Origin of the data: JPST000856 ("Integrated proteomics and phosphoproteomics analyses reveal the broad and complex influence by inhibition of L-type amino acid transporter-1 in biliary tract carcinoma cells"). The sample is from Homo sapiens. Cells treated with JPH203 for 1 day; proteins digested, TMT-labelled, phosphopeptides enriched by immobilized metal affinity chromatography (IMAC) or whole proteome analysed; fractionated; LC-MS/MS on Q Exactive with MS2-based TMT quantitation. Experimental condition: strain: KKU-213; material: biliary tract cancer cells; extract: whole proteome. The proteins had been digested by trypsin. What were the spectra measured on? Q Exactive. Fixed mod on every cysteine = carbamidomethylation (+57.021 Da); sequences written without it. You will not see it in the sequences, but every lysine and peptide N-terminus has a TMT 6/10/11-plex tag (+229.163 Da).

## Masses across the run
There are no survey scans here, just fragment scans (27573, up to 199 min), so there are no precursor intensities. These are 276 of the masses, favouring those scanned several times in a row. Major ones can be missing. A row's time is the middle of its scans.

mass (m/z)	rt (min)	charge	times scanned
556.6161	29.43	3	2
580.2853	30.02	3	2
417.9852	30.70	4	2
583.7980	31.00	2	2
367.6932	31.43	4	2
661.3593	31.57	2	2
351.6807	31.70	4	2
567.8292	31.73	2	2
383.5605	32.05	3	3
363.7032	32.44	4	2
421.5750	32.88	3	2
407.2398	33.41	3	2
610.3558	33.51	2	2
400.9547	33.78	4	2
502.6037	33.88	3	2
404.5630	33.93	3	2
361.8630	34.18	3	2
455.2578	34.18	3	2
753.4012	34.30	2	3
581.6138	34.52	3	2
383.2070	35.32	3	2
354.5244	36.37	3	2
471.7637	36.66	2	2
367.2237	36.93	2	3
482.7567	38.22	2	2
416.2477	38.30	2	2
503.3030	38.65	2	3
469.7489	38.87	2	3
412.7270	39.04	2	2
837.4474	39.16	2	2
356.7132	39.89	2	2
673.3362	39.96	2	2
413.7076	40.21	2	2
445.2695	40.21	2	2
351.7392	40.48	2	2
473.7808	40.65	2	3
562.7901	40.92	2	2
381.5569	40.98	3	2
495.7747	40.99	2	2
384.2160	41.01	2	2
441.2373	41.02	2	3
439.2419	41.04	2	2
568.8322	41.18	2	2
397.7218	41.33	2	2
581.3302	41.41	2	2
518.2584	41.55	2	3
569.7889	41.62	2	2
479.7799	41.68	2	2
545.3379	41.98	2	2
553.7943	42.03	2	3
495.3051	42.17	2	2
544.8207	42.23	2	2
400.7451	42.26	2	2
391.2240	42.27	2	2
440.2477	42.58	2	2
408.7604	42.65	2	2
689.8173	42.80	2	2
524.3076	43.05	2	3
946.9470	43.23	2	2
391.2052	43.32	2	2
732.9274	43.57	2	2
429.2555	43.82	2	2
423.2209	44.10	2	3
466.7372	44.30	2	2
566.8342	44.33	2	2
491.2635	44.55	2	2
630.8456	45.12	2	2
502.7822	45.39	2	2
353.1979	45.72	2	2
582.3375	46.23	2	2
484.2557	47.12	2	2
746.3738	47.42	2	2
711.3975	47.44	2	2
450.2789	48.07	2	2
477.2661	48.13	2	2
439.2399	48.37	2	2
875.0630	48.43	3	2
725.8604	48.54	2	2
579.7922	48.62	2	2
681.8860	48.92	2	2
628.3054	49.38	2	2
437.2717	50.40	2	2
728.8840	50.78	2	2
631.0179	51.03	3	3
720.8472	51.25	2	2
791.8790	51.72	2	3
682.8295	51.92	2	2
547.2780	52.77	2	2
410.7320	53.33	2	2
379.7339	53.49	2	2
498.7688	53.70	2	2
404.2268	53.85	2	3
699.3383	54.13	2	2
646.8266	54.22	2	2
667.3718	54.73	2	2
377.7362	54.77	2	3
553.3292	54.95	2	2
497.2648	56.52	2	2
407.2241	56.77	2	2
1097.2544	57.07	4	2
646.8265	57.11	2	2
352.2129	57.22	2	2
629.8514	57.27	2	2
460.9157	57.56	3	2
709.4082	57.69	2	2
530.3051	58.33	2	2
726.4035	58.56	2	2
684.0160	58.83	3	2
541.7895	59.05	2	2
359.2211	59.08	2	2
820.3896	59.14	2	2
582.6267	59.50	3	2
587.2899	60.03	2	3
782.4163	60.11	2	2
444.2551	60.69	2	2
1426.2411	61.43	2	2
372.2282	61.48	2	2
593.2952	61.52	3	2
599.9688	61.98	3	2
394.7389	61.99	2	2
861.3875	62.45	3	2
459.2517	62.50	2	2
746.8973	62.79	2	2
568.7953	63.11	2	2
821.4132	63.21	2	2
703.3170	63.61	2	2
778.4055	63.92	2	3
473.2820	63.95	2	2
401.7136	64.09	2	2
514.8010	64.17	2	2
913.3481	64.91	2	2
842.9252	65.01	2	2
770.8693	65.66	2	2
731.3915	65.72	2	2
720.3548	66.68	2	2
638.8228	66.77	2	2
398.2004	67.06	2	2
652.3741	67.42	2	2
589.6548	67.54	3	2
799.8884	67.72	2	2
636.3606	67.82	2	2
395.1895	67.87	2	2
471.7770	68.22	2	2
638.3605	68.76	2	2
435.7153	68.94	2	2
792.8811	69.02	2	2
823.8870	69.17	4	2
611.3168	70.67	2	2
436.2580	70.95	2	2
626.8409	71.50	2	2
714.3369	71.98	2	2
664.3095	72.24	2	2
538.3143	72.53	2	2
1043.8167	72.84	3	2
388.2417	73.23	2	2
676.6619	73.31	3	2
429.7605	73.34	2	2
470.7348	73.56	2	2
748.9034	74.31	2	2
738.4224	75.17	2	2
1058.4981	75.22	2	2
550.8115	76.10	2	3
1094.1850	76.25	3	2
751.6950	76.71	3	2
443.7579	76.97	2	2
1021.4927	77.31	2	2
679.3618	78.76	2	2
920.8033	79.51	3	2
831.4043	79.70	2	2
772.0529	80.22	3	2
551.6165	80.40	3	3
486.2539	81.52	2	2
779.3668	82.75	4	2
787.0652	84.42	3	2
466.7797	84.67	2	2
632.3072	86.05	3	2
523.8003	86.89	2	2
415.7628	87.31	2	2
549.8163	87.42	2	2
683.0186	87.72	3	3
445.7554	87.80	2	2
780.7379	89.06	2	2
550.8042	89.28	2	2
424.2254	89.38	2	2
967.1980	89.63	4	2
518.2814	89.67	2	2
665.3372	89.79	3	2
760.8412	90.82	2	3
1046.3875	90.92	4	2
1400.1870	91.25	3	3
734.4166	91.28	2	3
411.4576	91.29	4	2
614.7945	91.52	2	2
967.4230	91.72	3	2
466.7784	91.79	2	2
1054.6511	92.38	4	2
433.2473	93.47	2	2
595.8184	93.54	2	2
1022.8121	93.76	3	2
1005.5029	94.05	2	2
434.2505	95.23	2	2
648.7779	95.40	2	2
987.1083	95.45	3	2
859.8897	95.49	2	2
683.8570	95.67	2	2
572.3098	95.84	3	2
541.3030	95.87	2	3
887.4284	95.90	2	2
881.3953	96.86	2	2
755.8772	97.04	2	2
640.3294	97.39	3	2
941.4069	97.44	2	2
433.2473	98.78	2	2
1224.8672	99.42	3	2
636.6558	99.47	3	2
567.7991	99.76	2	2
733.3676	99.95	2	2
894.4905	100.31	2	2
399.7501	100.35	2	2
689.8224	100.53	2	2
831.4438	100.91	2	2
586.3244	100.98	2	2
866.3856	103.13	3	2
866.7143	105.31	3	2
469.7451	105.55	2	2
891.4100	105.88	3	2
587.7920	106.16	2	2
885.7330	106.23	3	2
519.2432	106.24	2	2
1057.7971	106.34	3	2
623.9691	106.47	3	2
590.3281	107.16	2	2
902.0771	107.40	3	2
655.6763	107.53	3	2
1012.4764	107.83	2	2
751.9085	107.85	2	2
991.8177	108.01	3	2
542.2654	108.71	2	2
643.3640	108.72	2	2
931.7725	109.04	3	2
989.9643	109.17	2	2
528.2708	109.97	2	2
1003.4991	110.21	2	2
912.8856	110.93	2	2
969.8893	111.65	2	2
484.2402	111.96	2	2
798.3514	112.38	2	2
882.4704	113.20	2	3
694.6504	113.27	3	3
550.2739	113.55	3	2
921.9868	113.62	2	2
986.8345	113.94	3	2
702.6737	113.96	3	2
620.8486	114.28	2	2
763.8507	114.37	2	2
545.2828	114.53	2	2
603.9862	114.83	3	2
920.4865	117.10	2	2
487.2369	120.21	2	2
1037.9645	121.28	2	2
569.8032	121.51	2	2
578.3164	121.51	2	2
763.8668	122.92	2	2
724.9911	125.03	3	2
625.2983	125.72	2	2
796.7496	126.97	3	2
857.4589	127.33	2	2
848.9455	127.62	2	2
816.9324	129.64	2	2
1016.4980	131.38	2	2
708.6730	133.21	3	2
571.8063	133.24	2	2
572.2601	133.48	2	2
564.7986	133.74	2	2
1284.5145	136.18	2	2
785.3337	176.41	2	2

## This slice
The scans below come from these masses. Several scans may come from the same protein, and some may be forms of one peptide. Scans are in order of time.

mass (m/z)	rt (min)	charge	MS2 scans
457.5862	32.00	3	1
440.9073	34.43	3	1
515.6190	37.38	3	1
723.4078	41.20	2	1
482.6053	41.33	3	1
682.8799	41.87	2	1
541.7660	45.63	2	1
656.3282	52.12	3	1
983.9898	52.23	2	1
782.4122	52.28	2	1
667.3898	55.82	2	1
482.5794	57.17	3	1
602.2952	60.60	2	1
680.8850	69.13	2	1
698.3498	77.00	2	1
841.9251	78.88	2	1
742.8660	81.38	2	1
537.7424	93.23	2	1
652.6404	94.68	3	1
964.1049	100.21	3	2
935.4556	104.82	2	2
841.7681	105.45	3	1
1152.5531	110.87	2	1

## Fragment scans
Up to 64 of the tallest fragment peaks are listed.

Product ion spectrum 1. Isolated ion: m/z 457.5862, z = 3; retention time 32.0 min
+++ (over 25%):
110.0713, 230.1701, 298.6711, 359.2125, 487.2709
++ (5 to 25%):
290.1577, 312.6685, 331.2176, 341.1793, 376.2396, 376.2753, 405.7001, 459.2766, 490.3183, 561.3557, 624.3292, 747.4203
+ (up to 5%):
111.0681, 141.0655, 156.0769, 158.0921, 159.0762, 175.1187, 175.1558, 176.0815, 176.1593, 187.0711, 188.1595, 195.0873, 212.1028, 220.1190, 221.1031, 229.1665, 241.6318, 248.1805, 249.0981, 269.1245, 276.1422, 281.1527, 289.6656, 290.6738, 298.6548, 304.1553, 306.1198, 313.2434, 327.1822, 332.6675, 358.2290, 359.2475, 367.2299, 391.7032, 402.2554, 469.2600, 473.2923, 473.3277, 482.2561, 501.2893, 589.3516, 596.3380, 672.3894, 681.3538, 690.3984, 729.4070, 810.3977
First choice: Q[Deamidated]QHGEANK
Confidence: 95%
Fragment matches: 376.2753 [y1], 490.3183 [y2], 561.3557 [y3], 690.3984 [y4], 747.4203 [y5], 359.2125 [b1], 487.2709 [b2], 624.3292 [b3], 312.6685 [b3++], 681.3538 [b4], 341.1793 [b4++], 810.3977 [b5], 405.7001 [b5++], 359.2475 [y1-NH3], 473.2923 [y2-NH3], 672.3894 [y4-H2O], 729.4070 [y5-H2O], 469.2600 [b2-H2O], 304.1553 [b3-NH3++], 332.6675 [b4-NH3++], 331.2176 [a1], 459.2766 [a2], 596.3380 [a3], 159.0762 [int GE-CO], 187.0711 [int GE], 195.0873 [int HG], 110.0713 [H immonium], 230.1701 [intact tag]

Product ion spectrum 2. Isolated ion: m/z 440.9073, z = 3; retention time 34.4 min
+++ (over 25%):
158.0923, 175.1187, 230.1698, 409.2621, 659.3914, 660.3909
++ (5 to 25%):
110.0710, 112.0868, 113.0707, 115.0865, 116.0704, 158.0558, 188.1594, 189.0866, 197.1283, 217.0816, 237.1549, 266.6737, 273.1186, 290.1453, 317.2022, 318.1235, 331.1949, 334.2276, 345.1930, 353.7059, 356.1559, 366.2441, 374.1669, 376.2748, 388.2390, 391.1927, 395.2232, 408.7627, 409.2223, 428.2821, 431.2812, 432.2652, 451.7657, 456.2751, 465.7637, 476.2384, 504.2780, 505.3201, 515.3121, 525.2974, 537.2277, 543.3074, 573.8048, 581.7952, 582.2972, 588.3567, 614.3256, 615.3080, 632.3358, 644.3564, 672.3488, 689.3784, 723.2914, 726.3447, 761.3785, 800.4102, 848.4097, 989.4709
First choice: SRSEQLTDR
Confidence: 99%
Fragment matches: 175.1187 [y1], 290.1453 [y2], 391.1927 [y3], 504.2780 [y4], 632.3358 [y5], 761.3785 [y6], 848.4097 [y7], 317.2022 [b1], 237.1549 [b2++], 689.3784 [b4], 345.1930 [b4++], 409.2223 [b5++], 465.7637 [b6++], 573.8048 [b8++], 158.0923 [y1-NH3], 273.1186 [y2-NH3], 374.1669 [y3-NH3], 614.3256 [y5-H2O], 615.3080 [y5-NH3], 456.2751 [b2-NH3], 543.3074 [b3-NH3], 672.3488 [b4-NH3], 800.4102 [b5-NH3], 189.0866 [int SE-CO], 217.0816 [int SE], 112.0868 [R-NH3 immonium], 230.1698 [intact tag]

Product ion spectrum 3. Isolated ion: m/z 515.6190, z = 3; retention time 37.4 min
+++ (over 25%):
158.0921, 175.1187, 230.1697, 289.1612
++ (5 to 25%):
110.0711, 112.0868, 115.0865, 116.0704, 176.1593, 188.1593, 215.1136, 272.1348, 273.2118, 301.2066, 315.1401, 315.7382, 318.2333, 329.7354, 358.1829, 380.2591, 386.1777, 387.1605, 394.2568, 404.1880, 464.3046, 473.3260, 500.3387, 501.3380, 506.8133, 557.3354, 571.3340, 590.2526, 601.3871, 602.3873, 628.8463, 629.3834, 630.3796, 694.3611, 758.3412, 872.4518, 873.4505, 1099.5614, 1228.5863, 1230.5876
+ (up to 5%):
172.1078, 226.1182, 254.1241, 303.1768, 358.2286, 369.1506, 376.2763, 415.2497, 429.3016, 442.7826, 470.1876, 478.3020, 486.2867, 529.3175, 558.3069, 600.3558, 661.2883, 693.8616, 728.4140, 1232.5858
First choice: AKEPAGEN[Deamidated]GGR
Confidence: 99%
Fragment matches: 175.1187 [y1], 289.1612 [y3], 404.1880 [y4], 590.2526 [y6], 661.2883 [y7], 758.3412 [y8], 301.2066 [b1], 329.7354 [b2++], 394.2568 [b3++], 442.7826 [b4++], 478.3020 [b5++], 506.8133 [b6++], 571.3340 [b7++], 628.8463 [b8++], 158.0921 [y1-NH3], 215.1136 [y2-NH3], 272.1348 [y3-NH3], 386.1777 [y4-H2O], 387.1605 [y4-NH3], 273.2118 [a1], 226.1182 [int PAG], 470.1876 [int PAGEN[Deamidated]], 112.0868 [R-NH3 immonium], 230.1697 [intact tag]

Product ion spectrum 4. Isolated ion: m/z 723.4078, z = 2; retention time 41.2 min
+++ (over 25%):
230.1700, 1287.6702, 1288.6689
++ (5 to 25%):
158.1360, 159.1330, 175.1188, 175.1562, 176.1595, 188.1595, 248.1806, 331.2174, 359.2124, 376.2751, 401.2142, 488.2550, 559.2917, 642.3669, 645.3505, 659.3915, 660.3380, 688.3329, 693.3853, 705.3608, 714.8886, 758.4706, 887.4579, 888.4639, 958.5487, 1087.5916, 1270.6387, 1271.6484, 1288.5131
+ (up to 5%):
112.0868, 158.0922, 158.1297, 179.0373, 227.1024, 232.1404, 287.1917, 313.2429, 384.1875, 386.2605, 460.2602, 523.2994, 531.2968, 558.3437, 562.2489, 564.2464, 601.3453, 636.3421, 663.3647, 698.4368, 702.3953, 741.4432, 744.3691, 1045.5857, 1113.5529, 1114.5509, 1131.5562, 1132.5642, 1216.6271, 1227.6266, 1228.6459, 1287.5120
First choice: EEAEKPER
Confidence: 90%
Fragment matches: 175.1188 [y1], 401.2142 [y3], 758.4706 [y4], 958.5487 [y6], 1087.5916 [y7], 359.2124 [b1], 488.2550 [b2], 559.2917 [b3], 688.3329 [b4], 1045.5857 [b5], 523.2994 [b5++], 636.3421 [b7++], 158.0922 [y1-NH3], 384.1875 [y3-NH3], 741.4432 [y4-NH3], 331.2174 [a1], 460.2602 [a2], 531.2968 [a3], 660.3380 [a4], 714.8886 [p-NH3++], 558.3437 [int AEK], 112.0868 [R-NH3 immonium], 230.1700 [intact tag]

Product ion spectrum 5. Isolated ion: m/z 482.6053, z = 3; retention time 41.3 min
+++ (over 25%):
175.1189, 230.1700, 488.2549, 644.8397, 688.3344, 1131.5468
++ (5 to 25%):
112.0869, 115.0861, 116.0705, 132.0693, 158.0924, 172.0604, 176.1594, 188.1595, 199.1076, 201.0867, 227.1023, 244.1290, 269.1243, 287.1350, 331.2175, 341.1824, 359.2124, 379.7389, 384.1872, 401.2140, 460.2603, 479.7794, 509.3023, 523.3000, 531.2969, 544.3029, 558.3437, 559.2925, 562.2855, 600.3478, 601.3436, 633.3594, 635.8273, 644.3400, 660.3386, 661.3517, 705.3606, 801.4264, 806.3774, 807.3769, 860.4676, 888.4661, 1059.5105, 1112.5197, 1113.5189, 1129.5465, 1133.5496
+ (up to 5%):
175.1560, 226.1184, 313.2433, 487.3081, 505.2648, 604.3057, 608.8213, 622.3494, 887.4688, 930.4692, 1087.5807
The same neutral mass as scan 4, at another charge and at about the same time. Recurring here: that scan's b1, b2, b3, b4, b5++, y1 and y3.
First choice: EEAEKPER
Confidence: 99%
Fragment matches: 175.1189 [y1], 401.2140 [y3], 379.7389 [y4++], 479.7794 [y6++], 544.3029 [y7++], 359.2124 [b1], 488.2549 [b2], 559.2925 [b3], 688.3344 [b4], 523.3000 [b5++], 158.0924 [y1-NH3], 287.1350 [y2-NH3], 384.1872 [y3-NH3], 331.2175 [a1], 460.2603 [a2], 531.2969 [a3], 660.3386 [a4], 558.3437 [int AEK], 112.0869 [R-NH3 immonium], 230.1700 [intact tag]
Further peaks fit a co-eluting peptide: MGSGVER, 2+, precursor 482.76. Ions: 505.2648 [b3], 562.2855 [b4], 604.3057 [y6], 661.3517 [b5]

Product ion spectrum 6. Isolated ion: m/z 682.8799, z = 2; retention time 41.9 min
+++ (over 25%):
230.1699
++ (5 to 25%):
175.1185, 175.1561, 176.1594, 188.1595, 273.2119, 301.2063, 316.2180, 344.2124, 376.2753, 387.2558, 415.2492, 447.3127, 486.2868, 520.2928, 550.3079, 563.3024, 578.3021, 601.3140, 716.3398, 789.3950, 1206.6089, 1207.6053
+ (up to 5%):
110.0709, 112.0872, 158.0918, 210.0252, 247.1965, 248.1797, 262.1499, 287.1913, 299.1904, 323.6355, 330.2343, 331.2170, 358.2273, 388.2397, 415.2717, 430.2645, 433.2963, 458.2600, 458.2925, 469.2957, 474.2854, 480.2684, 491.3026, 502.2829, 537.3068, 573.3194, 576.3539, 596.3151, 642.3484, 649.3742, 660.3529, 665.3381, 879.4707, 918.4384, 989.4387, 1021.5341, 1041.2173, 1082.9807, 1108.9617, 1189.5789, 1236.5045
First choice: NAASSEEAK
Confidence: 90%
Fragment matches: 376.2753 [y1], 447.3127 [y2], 576.3539 [y3], 879.4707 [y6], 1021.5341 [y8], 344.2124 [b1], 415.2492 [b2], 486.2868 [b3], 573.3194 [b4], 660.3529 [b5], 789.3950 [b6], 918.4384 [b7], 316.2180 [a1], 387.2558 [a2], 458.2925 [a3], 230.1699 [intact tag]
Further peaks fit a co-eluting peptide: NAADDSADK, 2+, precursor 682.86. Ions: 491.3026 [y2], 601.3140 [b4], 649.3742 [y4], 716.3398 [b5], 989.4387 [b8]

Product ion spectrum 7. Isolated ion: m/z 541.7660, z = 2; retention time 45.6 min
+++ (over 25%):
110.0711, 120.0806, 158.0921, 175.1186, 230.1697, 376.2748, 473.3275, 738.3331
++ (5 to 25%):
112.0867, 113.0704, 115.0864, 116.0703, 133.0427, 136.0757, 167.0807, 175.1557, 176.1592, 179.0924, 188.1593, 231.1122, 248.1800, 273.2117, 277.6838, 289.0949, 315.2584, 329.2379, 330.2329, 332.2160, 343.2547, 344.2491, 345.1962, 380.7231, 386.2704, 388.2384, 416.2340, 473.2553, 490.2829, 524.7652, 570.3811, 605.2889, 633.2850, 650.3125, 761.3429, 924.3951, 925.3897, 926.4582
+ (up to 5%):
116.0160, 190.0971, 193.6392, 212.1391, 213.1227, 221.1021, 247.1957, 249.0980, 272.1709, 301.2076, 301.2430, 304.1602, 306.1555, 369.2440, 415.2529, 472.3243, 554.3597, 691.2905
First choice: DAGCQFR
Confidence: 99%
Fragment matches: 175.1186 [y1], 738.3331 [y6], 345.1962 [b1], 416.2340 [b2], 473.2553 [b3], 633.2850 [b4], 761.3429 [b5], 158.0921 [y1-NH3], 388.2384 [a2], 605.2889 [a4], 289.0949 [int AGC], 112.0867 [R-NH3 immonium], 120.0806 [F immonium], 133.0427 [C(cam) immonium], 230.1697 [intact tag]

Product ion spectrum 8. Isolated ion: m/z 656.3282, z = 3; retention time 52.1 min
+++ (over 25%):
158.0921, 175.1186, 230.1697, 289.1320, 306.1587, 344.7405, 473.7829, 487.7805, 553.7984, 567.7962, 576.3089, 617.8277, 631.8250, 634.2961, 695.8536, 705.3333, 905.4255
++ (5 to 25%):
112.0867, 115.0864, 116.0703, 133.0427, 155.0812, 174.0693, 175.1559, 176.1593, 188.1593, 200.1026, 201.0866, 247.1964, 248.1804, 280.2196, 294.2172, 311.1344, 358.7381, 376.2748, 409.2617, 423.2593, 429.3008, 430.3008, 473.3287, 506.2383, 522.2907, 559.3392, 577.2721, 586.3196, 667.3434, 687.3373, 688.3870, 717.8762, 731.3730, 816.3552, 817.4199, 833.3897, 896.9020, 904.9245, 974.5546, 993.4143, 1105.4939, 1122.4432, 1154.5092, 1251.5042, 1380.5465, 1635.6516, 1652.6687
First choice: KEEECQAGAAEMR
Confidence: 99%
Fragment matches: 175.1186 [y1], 306.1587 [y2], 506.2383 [y4], 577.2721 [y5], 634.2961 [y6], 705.3333 [y7], 833.3897 [y8], 993.4143 [y9], 1251.5042 [y11], 1380.5465 [y12], 294.2172 [b1++], 358.7381 [b2++], 423.2593 [b3++], 974.5546 [b4], 487.7805 [b4++], 567.7962 [b5++], 631.8250 [b6++], 667.3434 [b7++], 695.8536 [b8++], 731.3730 [b9++], 158.0921 [y1-NH3], 289.1320 [y2-NH3], 200.1026 [int QA], 201.0866 [int AE], 112.0867 [R-NH3 immonium], 133.0427 [C(cam) immonium], 230.1697 [intact tag]

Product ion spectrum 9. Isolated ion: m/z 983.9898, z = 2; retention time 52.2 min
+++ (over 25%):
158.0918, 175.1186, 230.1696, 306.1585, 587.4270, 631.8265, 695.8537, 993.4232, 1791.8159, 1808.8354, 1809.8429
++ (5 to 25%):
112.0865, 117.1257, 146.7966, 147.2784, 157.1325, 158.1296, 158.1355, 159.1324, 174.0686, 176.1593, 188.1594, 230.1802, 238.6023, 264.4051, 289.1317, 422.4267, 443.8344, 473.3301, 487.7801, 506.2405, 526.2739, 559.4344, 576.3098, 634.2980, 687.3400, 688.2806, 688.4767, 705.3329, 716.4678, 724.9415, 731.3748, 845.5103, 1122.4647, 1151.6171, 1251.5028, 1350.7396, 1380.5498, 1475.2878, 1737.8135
The same neutral mass as scan 8, at another charge and at about the same time. The peaks in common include scan 8's y1, y2, y4, y6, y7, y9, y11 and y12.
First choice: KEEECQAGAAEMR
Confidence: 99%
Fragment matches: 175.1186 [y1], 306.1585 [y2], 506.2405 [y4], 634.2980 [y6], 705.3329 [y7], 993.4232 [y9], 1122.4647 [y10], 1251.5028 [y11], 1380.5498 [y12], 587.4270 [b1], 716.4678 [b2], 845.5103 [b3], 631.8265 [b6++], 695.8537 [b8++], 731.3748 [b9++], 158.0918 [y1-NH3], 289.1317 [y2-NH3], 687.3400 [b8-NH3++], 559.4344 [a1], 688.4767 [a2], 112.0865 [R-NH3 immonium], 230.1696 [intact tag]

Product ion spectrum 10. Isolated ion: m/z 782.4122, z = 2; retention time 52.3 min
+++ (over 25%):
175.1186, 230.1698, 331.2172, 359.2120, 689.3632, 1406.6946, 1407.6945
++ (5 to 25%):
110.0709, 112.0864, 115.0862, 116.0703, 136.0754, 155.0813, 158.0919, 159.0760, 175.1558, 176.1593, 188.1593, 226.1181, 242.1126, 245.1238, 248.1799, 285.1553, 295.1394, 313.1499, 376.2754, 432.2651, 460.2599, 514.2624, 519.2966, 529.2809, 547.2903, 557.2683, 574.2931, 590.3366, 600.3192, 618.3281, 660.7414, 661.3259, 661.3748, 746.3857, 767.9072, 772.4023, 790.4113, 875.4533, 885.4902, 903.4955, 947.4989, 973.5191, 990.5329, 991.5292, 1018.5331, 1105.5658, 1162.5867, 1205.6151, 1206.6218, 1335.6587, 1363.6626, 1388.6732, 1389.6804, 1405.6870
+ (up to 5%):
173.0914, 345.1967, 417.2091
First choice: ETSAATLSPGASSR
Confidence: 99%
Fragment matches: 175.1186 [y1], 574.2931 [y6], 661.3259 [y7], 875.4533 [y9], 1205.6151 [y13], 359.2120 [b1], 460.2599 [b2], 547.2903 [b3], 618.3281 [b4], 689.3632 [b5], 790.4113 [b6], 903.4955 [b7], 990.5329 [b8], 158.0919 [y1-NH3], 245.1238 [y2-NH3], 557.2683 [y6-NH3], 529.2809 [b3-H2O], 600.3192 [b4-H2O], 772.4023 [b6-H2O], 885.4902 [b7-H2O], 331.2172 [a1], 432.2651 [a2], 519.2966 [a3], 590.3366 [a4], 661.3748 [a5], 155.0813 [int PG], 159.0760 [int SA], 173.0914 [int AT], 226.1181 [int PGA], 242.1126 [int SPG], 313.1499 [int SPGA], 112.0864 [R-NH3 immonium], 230.1698 [intact tag]

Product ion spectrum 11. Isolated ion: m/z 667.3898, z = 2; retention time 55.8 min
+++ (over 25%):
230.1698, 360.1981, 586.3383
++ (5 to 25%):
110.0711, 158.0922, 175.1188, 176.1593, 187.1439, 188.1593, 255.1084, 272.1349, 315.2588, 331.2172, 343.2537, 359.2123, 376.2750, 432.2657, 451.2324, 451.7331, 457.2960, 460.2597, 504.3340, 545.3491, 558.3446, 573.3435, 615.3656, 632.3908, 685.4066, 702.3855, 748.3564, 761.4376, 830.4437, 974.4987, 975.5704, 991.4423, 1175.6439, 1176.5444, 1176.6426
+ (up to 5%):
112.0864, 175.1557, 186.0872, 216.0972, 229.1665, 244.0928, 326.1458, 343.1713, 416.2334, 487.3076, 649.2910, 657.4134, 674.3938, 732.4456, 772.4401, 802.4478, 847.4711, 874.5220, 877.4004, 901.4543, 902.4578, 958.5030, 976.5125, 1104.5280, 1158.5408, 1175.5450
First choice: ETLEQQK
Confidence: 99%
Fragment matches: 376.2750 [y1], 504.3340 [y2], 632.3908 [y3], 761.4376 [y4], 874.5220 [y5], 975.5704 [y6], 359.2123 [b1], 460.2597 [b2], 573.3435 [b3], 702.3855 [b4], 830.4437 [b5], 958.5030 [b6], 487.3076 [y2-NH3], 615.3656 [y3-NH3], 331.2172 [a1], 432.2657 [a2], 545.3491 [a3], 674.3938 [a4], 802.4478 [a5], 230.1698 [intact tag]

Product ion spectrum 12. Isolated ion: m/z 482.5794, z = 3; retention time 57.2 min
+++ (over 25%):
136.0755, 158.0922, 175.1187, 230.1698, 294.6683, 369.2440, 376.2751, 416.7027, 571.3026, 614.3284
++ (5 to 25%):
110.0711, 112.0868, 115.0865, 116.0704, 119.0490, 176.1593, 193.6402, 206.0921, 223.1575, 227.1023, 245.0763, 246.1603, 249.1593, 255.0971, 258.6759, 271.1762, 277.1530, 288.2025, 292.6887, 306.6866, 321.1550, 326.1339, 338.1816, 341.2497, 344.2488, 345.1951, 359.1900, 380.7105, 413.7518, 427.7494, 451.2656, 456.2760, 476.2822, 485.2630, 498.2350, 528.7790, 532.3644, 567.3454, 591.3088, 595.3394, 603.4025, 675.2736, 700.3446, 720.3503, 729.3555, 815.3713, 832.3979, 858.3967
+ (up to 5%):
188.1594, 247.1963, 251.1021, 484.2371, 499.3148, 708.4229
First choice: RSDEDYLYR
Confidence: 99%
Fragment matches: 175.1187 [y1], 338.1816 [y2], 451.2656 [y3], 614.3284 [y4], 729.3555 [y5], 858.3967 [y6], 193.6402 [b1++], 294.6683 [b3++], 359.1900 [b4++], 832.3979 [b5], 416.7027 [b5++], 498.2350 [b6++], 158.0922 [y1-NH3], 321.1550 [y2-NH3], 456.2760 [b2-NH3], 571.3026 [b3-NH3], 700.3446 [b4-NH3], 815.3713 [b5-NH3], 245.0763 [int DE], 249.1593 [int YL-CO], 277.1530 [int YL], 112.0868 [R-NH3 immonium], 136.0755 [Y immonium], 230.1698 [intact tag]

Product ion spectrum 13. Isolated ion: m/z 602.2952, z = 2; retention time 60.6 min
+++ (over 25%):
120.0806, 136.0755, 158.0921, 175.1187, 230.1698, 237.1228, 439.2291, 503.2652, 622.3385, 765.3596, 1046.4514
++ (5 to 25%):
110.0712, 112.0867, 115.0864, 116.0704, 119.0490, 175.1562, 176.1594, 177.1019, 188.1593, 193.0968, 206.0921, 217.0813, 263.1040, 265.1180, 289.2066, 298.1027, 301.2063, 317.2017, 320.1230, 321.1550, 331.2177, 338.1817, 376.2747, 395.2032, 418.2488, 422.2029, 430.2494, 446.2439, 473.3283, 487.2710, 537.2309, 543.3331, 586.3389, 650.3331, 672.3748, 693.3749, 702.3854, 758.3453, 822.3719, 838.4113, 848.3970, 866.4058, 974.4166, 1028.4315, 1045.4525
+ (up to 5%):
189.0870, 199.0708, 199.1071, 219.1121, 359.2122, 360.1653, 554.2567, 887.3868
First choice: SEGFDTYR
Confidence: 99%
Fragment matches: 175.1187 [y1], 338.1817 [y2], 439.2291 [y3], 554.2567 [y4], 758.3453 [y6], 887.3868 [y7], 317.2017 [b1], 446.2439 [b2], 503.2652 [b3], 650.3331 [b4], 765.3596 [b5], 866.4058 [b6], 158.0921 [y1-NH3], 321.1550 [y2-NH3], 422.2029 [y3-NH3], 537.2309 [y4-NH3], 848.3970 [b6-H2O], 289.2066 [a1], 418.2488 [a2], 622.3385 [a4], 838.4113 [a6], 189.0870 [int DT-CO], 199.0708 [int DT-H2O], 217.0813 [int DT], 237.1228 [int TY-CO], 263.1040 [int FD], 265.1180 [int TY], 320.1230 [int GFD], 112.0867 [R-NH3 immonium], 120.0806 [F immonium], 136.0755 [Y immonium], 230.1698 [intact tag]

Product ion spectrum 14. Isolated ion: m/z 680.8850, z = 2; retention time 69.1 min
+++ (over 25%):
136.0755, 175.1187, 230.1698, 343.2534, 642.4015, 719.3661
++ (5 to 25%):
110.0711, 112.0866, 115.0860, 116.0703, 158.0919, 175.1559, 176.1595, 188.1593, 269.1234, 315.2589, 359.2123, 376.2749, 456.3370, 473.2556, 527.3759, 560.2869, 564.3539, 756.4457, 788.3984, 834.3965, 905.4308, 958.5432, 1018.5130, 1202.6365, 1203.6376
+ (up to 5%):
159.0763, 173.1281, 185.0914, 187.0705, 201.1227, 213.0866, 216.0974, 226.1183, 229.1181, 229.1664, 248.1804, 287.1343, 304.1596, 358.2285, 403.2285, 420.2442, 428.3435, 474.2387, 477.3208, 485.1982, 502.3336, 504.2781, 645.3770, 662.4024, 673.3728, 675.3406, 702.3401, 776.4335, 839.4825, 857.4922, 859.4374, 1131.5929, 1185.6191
First choice: LIAN[Deamidated]NTTVER
Confidence: 99%
Fragment matches: 175.1187 [y1], 304.1596 [y2], 403.2285 [y3], 504.2781 [y4], 719.3661 [y6], 834.3965 [y7], 905.4308 [y8], 1018.5130 [y9], 343.2534 [b1], 456.3370 [b2], 527.3759 [b3], 642.4015 [b4], 756.4457 [b5], 857.4922 [b6], 958.5432 [b7], 158.0919 [y1-NH3], 287.1343 [y2-NH3], 702.3401 [y6-NH3], 839.4825 [b6-H2O], 315.2589 [a1], 428.3435 [a2], 159.0763 [int AN[Deamidated]-CO], 173.1281 [int TV-CO], 187.0705 [int AN[Deamidated]], 201.1227 [int TV], 216.0974 [int NT], 229.1181 [int VE], 112.0866 [R-NH3 immonium], 230.1698 [intact tag]

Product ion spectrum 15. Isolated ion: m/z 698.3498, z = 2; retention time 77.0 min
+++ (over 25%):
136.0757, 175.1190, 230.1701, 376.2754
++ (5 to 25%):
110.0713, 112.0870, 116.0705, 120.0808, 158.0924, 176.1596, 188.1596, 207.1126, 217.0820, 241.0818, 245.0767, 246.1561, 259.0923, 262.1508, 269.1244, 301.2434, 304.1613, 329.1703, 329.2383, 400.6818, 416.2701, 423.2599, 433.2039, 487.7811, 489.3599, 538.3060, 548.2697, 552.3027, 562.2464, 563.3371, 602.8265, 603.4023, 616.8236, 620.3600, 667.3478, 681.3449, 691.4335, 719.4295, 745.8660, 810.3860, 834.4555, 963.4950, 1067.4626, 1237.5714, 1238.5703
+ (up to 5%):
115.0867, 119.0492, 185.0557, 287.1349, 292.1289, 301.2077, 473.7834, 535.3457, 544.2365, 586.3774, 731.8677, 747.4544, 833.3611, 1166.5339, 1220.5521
First choice: VSFGVDEEER
Confidence: 99%
Fragment matches: 175.1190 [y1], 304.1613 [y2], 433.2039 [y3], 562.2464 [y4], 833.3611 [y7], 1067.4626 [y9], 329.2383 [b1], 416.2701 [b2], 563.3371 [b3], 620.3600 [b4], 719.4295 [b5], 834.4555 [b6], 963.4950 [b7], 158.0924 [y1-NH3], 287.1349 [y2-NH3], 544.2365 [y4-H2O], 301.2434 [a1], 535.3457 [a3], 691.4335 [a5], 292.1289 [int SFG], 112.0870 [R-NH3 immonium], 120.0808 [F immonium], 230.1701 [intact tag]

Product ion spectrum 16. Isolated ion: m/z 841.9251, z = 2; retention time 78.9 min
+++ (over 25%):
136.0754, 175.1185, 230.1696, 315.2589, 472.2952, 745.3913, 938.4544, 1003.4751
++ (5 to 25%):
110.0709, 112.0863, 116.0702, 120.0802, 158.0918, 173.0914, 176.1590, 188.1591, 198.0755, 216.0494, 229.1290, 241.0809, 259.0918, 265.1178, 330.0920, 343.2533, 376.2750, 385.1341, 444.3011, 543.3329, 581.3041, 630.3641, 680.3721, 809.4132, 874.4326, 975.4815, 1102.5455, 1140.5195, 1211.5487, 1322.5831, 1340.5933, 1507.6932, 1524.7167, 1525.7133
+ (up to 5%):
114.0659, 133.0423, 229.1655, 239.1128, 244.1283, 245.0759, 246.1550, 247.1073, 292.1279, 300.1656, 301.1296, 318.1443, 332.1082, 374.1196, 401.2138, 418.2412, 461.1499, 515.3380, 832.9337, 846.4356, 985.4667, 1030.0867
First choice: LEASDEEVYTAAR
Confidence: 99%
Fragment matches: 175.1185 [y1], 246.1550 [y2], 418.2412 [y4], 581.3041 [y5], 680.3721 [y6], 809.4132 [y7], 938.4544 [y8], 1140.5195 [y10], 1211.5487 [y11], 1340.5933 [y12], 343.2533 [b1], 472.2952 [b2], 543.3329 [b3], 630.3641 [b4], 745.3913 [b5], 874.4326 [b6], 1003.4751 [b7], 1102.5455 [b8], 158.0918 [y1-NH3], 229.1290 [y2-NH3], 300.1656 [y3-NH3], 401.2138 [y4-NH3], 1322.5831 [y12-H2O], 985.4667 [b7-H2O], 315.2589 [a1], 444.3011 [a2], 515.3380 [a3], 846.4356 [a6], 975.4815 [a7], 173.0914 [int TA], 241.0809 [int EE-H2O], 244.1283 [int TAA], 245.0759 [int DE], 247.1073 [int YT-H2O], 259.0918 [int EE], 265.1178 [int YT], 332.1082 [int SDE], 374.1196 [int DEE], 461.1499 [int SDEE], 112.0863 [R-NH3 immonium], 136.0754 [Y immonium], 230.1696 [intact tag]

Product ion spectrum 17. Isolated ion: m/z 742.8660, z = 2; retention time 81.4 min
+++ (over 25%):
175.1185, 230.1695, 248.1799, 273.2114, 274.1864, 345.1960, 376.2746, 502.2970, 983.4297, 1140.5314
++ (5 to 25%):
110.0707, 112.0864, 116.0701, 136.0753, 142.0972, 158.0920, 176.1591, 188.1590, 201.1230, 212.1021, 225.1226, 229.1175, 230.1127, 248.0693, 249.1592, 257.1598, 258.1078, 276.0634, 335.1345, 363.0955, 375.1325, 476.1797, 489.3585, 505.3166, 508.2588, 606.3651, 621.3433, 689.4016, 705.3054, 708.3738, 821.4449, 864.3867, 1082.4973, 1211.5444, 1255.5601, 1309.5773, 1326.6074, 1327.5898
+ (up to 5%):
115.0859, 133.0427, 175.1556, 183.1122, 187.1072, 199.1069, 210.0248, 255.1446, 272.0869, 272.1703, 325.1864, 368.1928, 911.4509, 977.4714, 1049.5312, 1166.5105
First choice: N[Deamidated]YLSCDVEVR
Confidence: 99%
Fragment matches: 175.1185 [y1], 274.1864 [y2], 502.2970 [y4], 864.3867 [y7], 977.4714 [y8], 1140.5314 [y9], 345.1960 [b1], 508.2588 [b2], 621.3433 [b3], 708.3738 [b4], 983.4297 [b6], 1082.4973 [b7], 1211.5444 [b8], 158.0920 [y1-NH3], 257.1598 [y2-NH3], 183.1122 [int LS-H2O], 201.1230 [int LS], 229.1175 [int VE], 248.0693 [int SC], 276.0634 [int CD], 363.0955 [int SCD], 375.1325 [int CDV], 476.1797 [int LSCD], 112.0864 [R-NH3 immonium], 133.0427 [C(cam) immonium], 136.0753 [Y immonium], 230.1695 [intact tag]

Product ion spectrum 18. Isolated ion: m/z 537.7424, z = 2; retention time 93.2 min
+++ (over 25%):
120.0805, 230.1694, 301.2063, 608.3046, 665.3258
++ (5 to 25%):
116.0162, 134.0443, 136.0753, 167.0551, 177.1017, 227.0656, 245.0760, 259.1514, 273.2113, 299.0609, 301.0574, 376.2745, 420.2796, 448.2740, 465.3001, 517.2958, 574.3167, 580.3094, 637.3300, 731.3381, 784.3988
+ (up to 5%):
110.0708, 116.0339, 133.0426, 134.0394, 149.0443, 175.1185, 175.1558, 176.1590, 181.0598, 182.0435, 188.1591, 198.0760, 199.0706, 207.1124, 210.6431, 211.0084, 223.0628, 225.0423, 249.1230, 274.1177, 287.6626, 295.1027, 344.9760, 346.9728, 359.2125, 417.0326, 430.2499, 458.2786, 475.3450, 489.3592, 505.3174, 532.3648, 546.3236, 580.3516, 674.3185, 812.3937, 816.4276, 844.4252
First choice: not identified

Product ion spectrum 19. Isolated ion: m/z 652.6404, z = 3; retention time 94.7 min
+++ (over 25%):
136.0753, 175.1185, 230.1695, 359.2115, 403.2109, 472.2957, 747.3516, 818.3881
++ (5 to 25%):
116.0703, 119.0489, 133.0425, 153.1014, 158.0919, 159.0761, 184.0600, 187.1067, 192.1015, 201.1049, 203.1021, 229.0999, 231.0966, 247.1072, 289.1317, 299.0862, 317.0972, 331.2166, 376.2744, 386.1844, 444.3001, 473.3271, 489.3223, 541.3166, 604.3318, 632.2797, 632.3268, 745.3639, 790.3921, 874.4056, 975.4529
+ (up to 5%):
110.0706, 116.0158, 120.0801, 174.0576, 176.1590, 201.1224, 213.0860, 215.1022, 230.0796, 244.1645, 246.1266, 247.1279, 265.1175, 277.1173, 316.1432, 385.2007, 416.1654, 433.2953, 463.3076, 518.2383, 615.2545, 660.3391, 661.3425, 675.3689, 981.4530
First choice: EICN[Deamidated]AYTELNDPMR
Confidence: 99%
Fragment matches: 175.1185 [y1], 403.2109 [y3], 518.2383 [y4], 632.2797 [y5], 745.3639 [y6], 874.4056 [y7], 975.4529 [y8], 359.2115 [b1], 472.2957 [b2], 632.3268 [b3], 747.3516 [b4], 818.3881 [b5], 981.4530 [b6], 158.0919 [y1-NH3], 289.1317 [y2-NH3], 385.2007 [y3-H2O], 386.1844 [y3-NH3], 615.2545 [y5-NH3], 331.2166 [a1], 444.3001 [a2], 604.3318 [a3], 790.3921 [a5], 201.1049 [int PM-CO], 203.1021 [int TE-CO], 213.0860 [int DP], 229.0999 [int PM], 231.0966 [int TE], 247.1072 [int YT-H2O], 265.1175 [int YT], 133.0425 [C(cam) immonium], 136.0753 [Y immonium], 230.1695 [intact tag]

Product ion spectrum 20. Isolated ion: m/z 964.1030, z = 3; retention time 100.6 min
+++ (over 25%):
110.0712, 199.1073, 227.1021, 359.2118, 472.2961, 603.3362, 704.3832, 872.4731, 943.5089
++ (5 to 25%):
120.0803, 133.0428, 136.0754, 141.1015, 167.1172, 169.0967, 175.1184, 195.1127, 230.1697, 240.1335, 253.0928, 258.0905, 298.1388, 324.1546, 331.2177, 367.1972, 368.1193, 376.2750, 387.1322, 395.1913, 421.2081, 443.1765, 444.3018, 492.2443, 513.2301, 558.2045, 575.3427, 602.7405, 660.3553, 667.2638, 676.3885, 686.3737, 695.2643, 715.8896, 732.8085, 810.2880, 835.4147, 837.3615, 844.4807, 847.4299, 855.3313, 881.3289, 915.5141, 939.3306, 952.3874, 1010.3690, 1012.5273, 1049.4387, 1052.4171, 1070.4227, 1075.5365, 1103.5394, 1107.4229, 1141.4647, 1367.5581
First choice: ELMTPAACPEPPPEAPTEDDHDEL
Confidence: 99%
Fragment matches: 513.2301 [y4], 1070.4227 [y9], 1141.4647 [y10], 1367.5581 [y12], 732.8085 [y13++], 359.2118 [b1], 472.2961 [b2], 603.3362 [b3], 704.3832 [b4], 872.4731 [b6], 943.5089 [b7], 1103.5394 [b8], 1052.4171 [y9-H2O], 686.3737 [b4-H2O], 331.2177 [a1], 444.3018 [a2], 575.3427 [a3], 676.3885 [a4], 844.4807 [a6], 915.5141 [a7], 141.1015 [int PA-CO], 167.1172 [int PP-CO], 169.0967 [int PA], 195.1127 [int PP], 199.1073 [int TP], 227.1021 [int PE], 240.1335 [int PAA], 253.0928 [int DH], 258.0905 [int CP], 298.1388 [int PEA], 324.1546 [int PEP], 368.1193 [int DDH], 387.1322 [int CPE], 395.1913 [int PPEA], 421.2081 [int PEPP], 443.1765 [int PTED], 492.2443 [int PPPEA], 558.2045 [int PTEDD], 695.2643 [int PTEDDH], 110.0712 [H immonium], 133.0428 [C(cam) immonium], 230.1697 [intact tag]

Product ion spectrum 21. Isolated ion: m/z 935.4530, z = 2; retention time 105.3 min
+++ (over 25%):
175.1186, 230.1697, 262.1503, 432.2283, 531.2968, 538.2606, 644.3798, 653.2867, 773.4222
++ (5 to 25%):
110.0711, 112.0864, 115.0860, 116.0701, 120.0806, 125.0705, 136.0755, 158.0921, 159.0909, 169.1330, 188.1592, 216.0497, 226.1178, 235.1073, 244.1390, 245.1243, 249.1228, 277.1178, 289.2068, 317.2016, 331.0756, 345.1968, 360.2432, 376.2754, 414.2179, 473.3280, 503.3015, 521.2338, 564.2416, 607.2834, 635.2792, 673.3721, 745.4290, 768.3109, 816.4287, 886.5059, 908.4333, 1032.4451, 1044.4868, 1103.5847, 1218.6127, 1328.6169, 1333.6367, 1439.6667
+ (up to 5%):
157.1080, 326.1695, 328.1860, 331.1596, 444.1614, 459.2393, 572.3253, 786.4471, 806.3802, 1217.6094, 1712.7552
First choice: unidentified

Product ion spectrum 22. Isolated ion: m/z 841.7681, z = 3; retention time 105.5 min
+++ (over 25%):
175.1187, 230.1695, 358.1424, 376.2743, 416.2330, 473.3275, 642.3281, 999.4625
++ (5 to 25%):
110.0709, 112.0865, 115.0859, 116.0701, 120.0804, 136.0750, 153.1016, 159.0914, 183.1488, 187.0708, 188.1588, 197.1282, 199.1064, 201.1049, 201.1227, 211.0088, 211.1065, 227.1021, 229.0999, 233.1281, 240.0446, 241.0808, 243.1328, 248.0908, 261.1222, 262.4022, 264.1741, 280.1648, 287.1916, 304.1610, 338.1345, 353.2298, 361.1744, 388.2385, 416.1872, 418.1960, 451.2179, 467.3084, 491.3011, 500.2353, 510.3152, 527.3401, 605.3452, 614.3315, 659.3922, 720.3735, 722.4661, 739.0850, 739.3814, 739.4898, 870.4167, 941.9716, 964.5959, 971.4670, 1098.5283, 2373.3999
First choice: GEPEPMEVEEGELEIVPVRR
Confidence: 99%
Fragment matches: 175.1187 [y1], 527.3401 [y4], 264.1741 [y4++], 739.4898 [y6], 287.1916 [b1], 416.2330 [b2], 642.3281 [b4], 739.3814 [b5], 870.4167 [b6], 999.4625 [b7], 1098.5283 [b8], 510.3152 [y4-NH3], 722.4661 [y6-NH3], 964.5959 [y8-NH3], 388.2385 [a2], 614.3315 [a4], 971.4670 [a7], 353.2298 [int PVR], 358.1424 [int EPM], 112.0865 [R-NH3 immonium], 230.1695 [intact tag]

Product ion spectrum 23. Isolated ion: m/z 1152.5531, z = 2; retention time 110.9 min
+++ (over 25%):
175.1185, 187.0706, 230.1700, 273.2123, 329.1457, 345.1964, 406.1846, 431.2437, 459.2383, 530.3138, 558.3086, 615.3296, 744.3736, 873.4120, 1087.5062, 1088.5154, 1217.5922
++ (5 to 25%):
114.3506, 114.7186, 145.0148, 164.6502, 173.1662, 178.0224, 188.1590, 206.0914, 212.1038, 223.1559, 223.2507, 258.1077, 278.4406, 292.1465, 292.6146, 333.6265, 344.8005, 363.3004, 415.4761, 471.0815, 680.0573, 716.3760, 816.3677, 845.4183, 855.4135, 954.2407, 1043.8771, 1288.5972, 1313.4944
First choice: DNVGEEVDAEQLIQEACR
Confidence: 99%
Fragment matches: 175.1185 [y1], 406.1846 [y3], 1217.5922 [y10], 345.1964 [b1], 459.2383 [b2], 558.3086 [b3], 615.3296 [b4], 744.3736 [b5], 873.4120 [b6], 1087.5062 [b8], 431.2437 [a2], 530.3138 [a3], 716.3760 [a5], 845.4183 [a6], 187.0706 [int GE], 258.1077 [int EQ], 329.1457 [int AEQ], 230.1700 [intact tag], 1088.5154 [b8 M+1]

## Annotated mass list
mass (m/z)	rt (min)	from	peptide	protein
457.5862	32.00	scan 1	Q[Deamidated]QHGEANK	BCAS2
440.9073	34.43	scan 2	SRSEQLTDR	GPD2
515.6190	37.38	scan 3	AKEPAGEN[Deamidated]GGR	POR
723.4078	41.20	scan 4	EEAEKPER	PRKCSH
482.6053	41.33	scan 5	EEAEKPER	PRKCSH
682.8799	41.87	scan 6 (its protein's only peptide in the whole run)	NAASSEEAK	CUX1 (rests on one peptide)
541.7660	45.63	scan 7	DAGCQFR	CAMSAP1
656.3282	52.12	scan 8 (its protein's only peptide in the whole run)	KEEECQAGAAEMR	CDK5RAP3 (rests on one peptide)
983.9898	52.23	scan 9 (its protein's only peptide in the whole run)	KEEECQAGAAEMR	CDK5RAP3 (rests on one peptide)
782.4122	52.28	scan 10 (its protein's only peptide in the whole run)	ETSAATLSPGASSR	TEX264 (rests on one peptide)
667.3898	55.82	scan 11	ETLEQQK	COPA
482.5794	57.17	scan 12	RSDEDYLYR	POR
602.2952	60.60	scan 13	SEGFDTYR	PCNA
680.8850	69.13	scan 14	LIAN[Deamidated]NTTVER	ACTL6A
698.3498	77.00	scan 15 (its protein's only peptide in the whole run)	VSFGVDEEER	CHCHD6 (rests on one peptide)
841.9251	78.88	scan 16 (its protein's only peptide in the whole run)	LEASDEEVYTAAR	ABCB8 (rests on one peptide)
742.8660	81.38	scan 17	N[Deamidated]YLSCDVEVR	GPD2
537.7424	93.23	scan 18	unassigned	-
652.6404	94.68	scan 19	EICN[Deamidated]AYTELNDPMR	KARS1
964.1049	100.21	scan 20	ELMTPAACPEPPPEAPTEDDHDEL	PRKCSH
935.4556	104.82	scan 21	unassigned	-
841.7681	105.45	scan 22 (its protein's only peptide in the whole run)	GEPEPMEVEEGELEIVPVRR	NCBP3 (rests on one peptide)
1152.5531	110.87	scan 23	DNVGEEVDAEQLIQEACR	DNTTIP1

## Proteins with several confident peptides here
- Scans 2 and 17: 2 peptides of Glycerol-3-phosphate dehydrogenase, mitochondrial (GPD2, P43304). These scans cover residues 381-390 and 607-615 of its 727 residues.
- Scans 3 and 12: 2 peptides of NADPH--cytochrome P450 reductase (POR, P16435). These scans cover residues 496-506 and 568-576 of its 677 residues.
- Scans 4, 5 and 20: 2 peptides of Glucosidase 2 subunit beta (PRKCSH, P14314). These scans cover residues 181-188 and 505-528 of its 528 residues.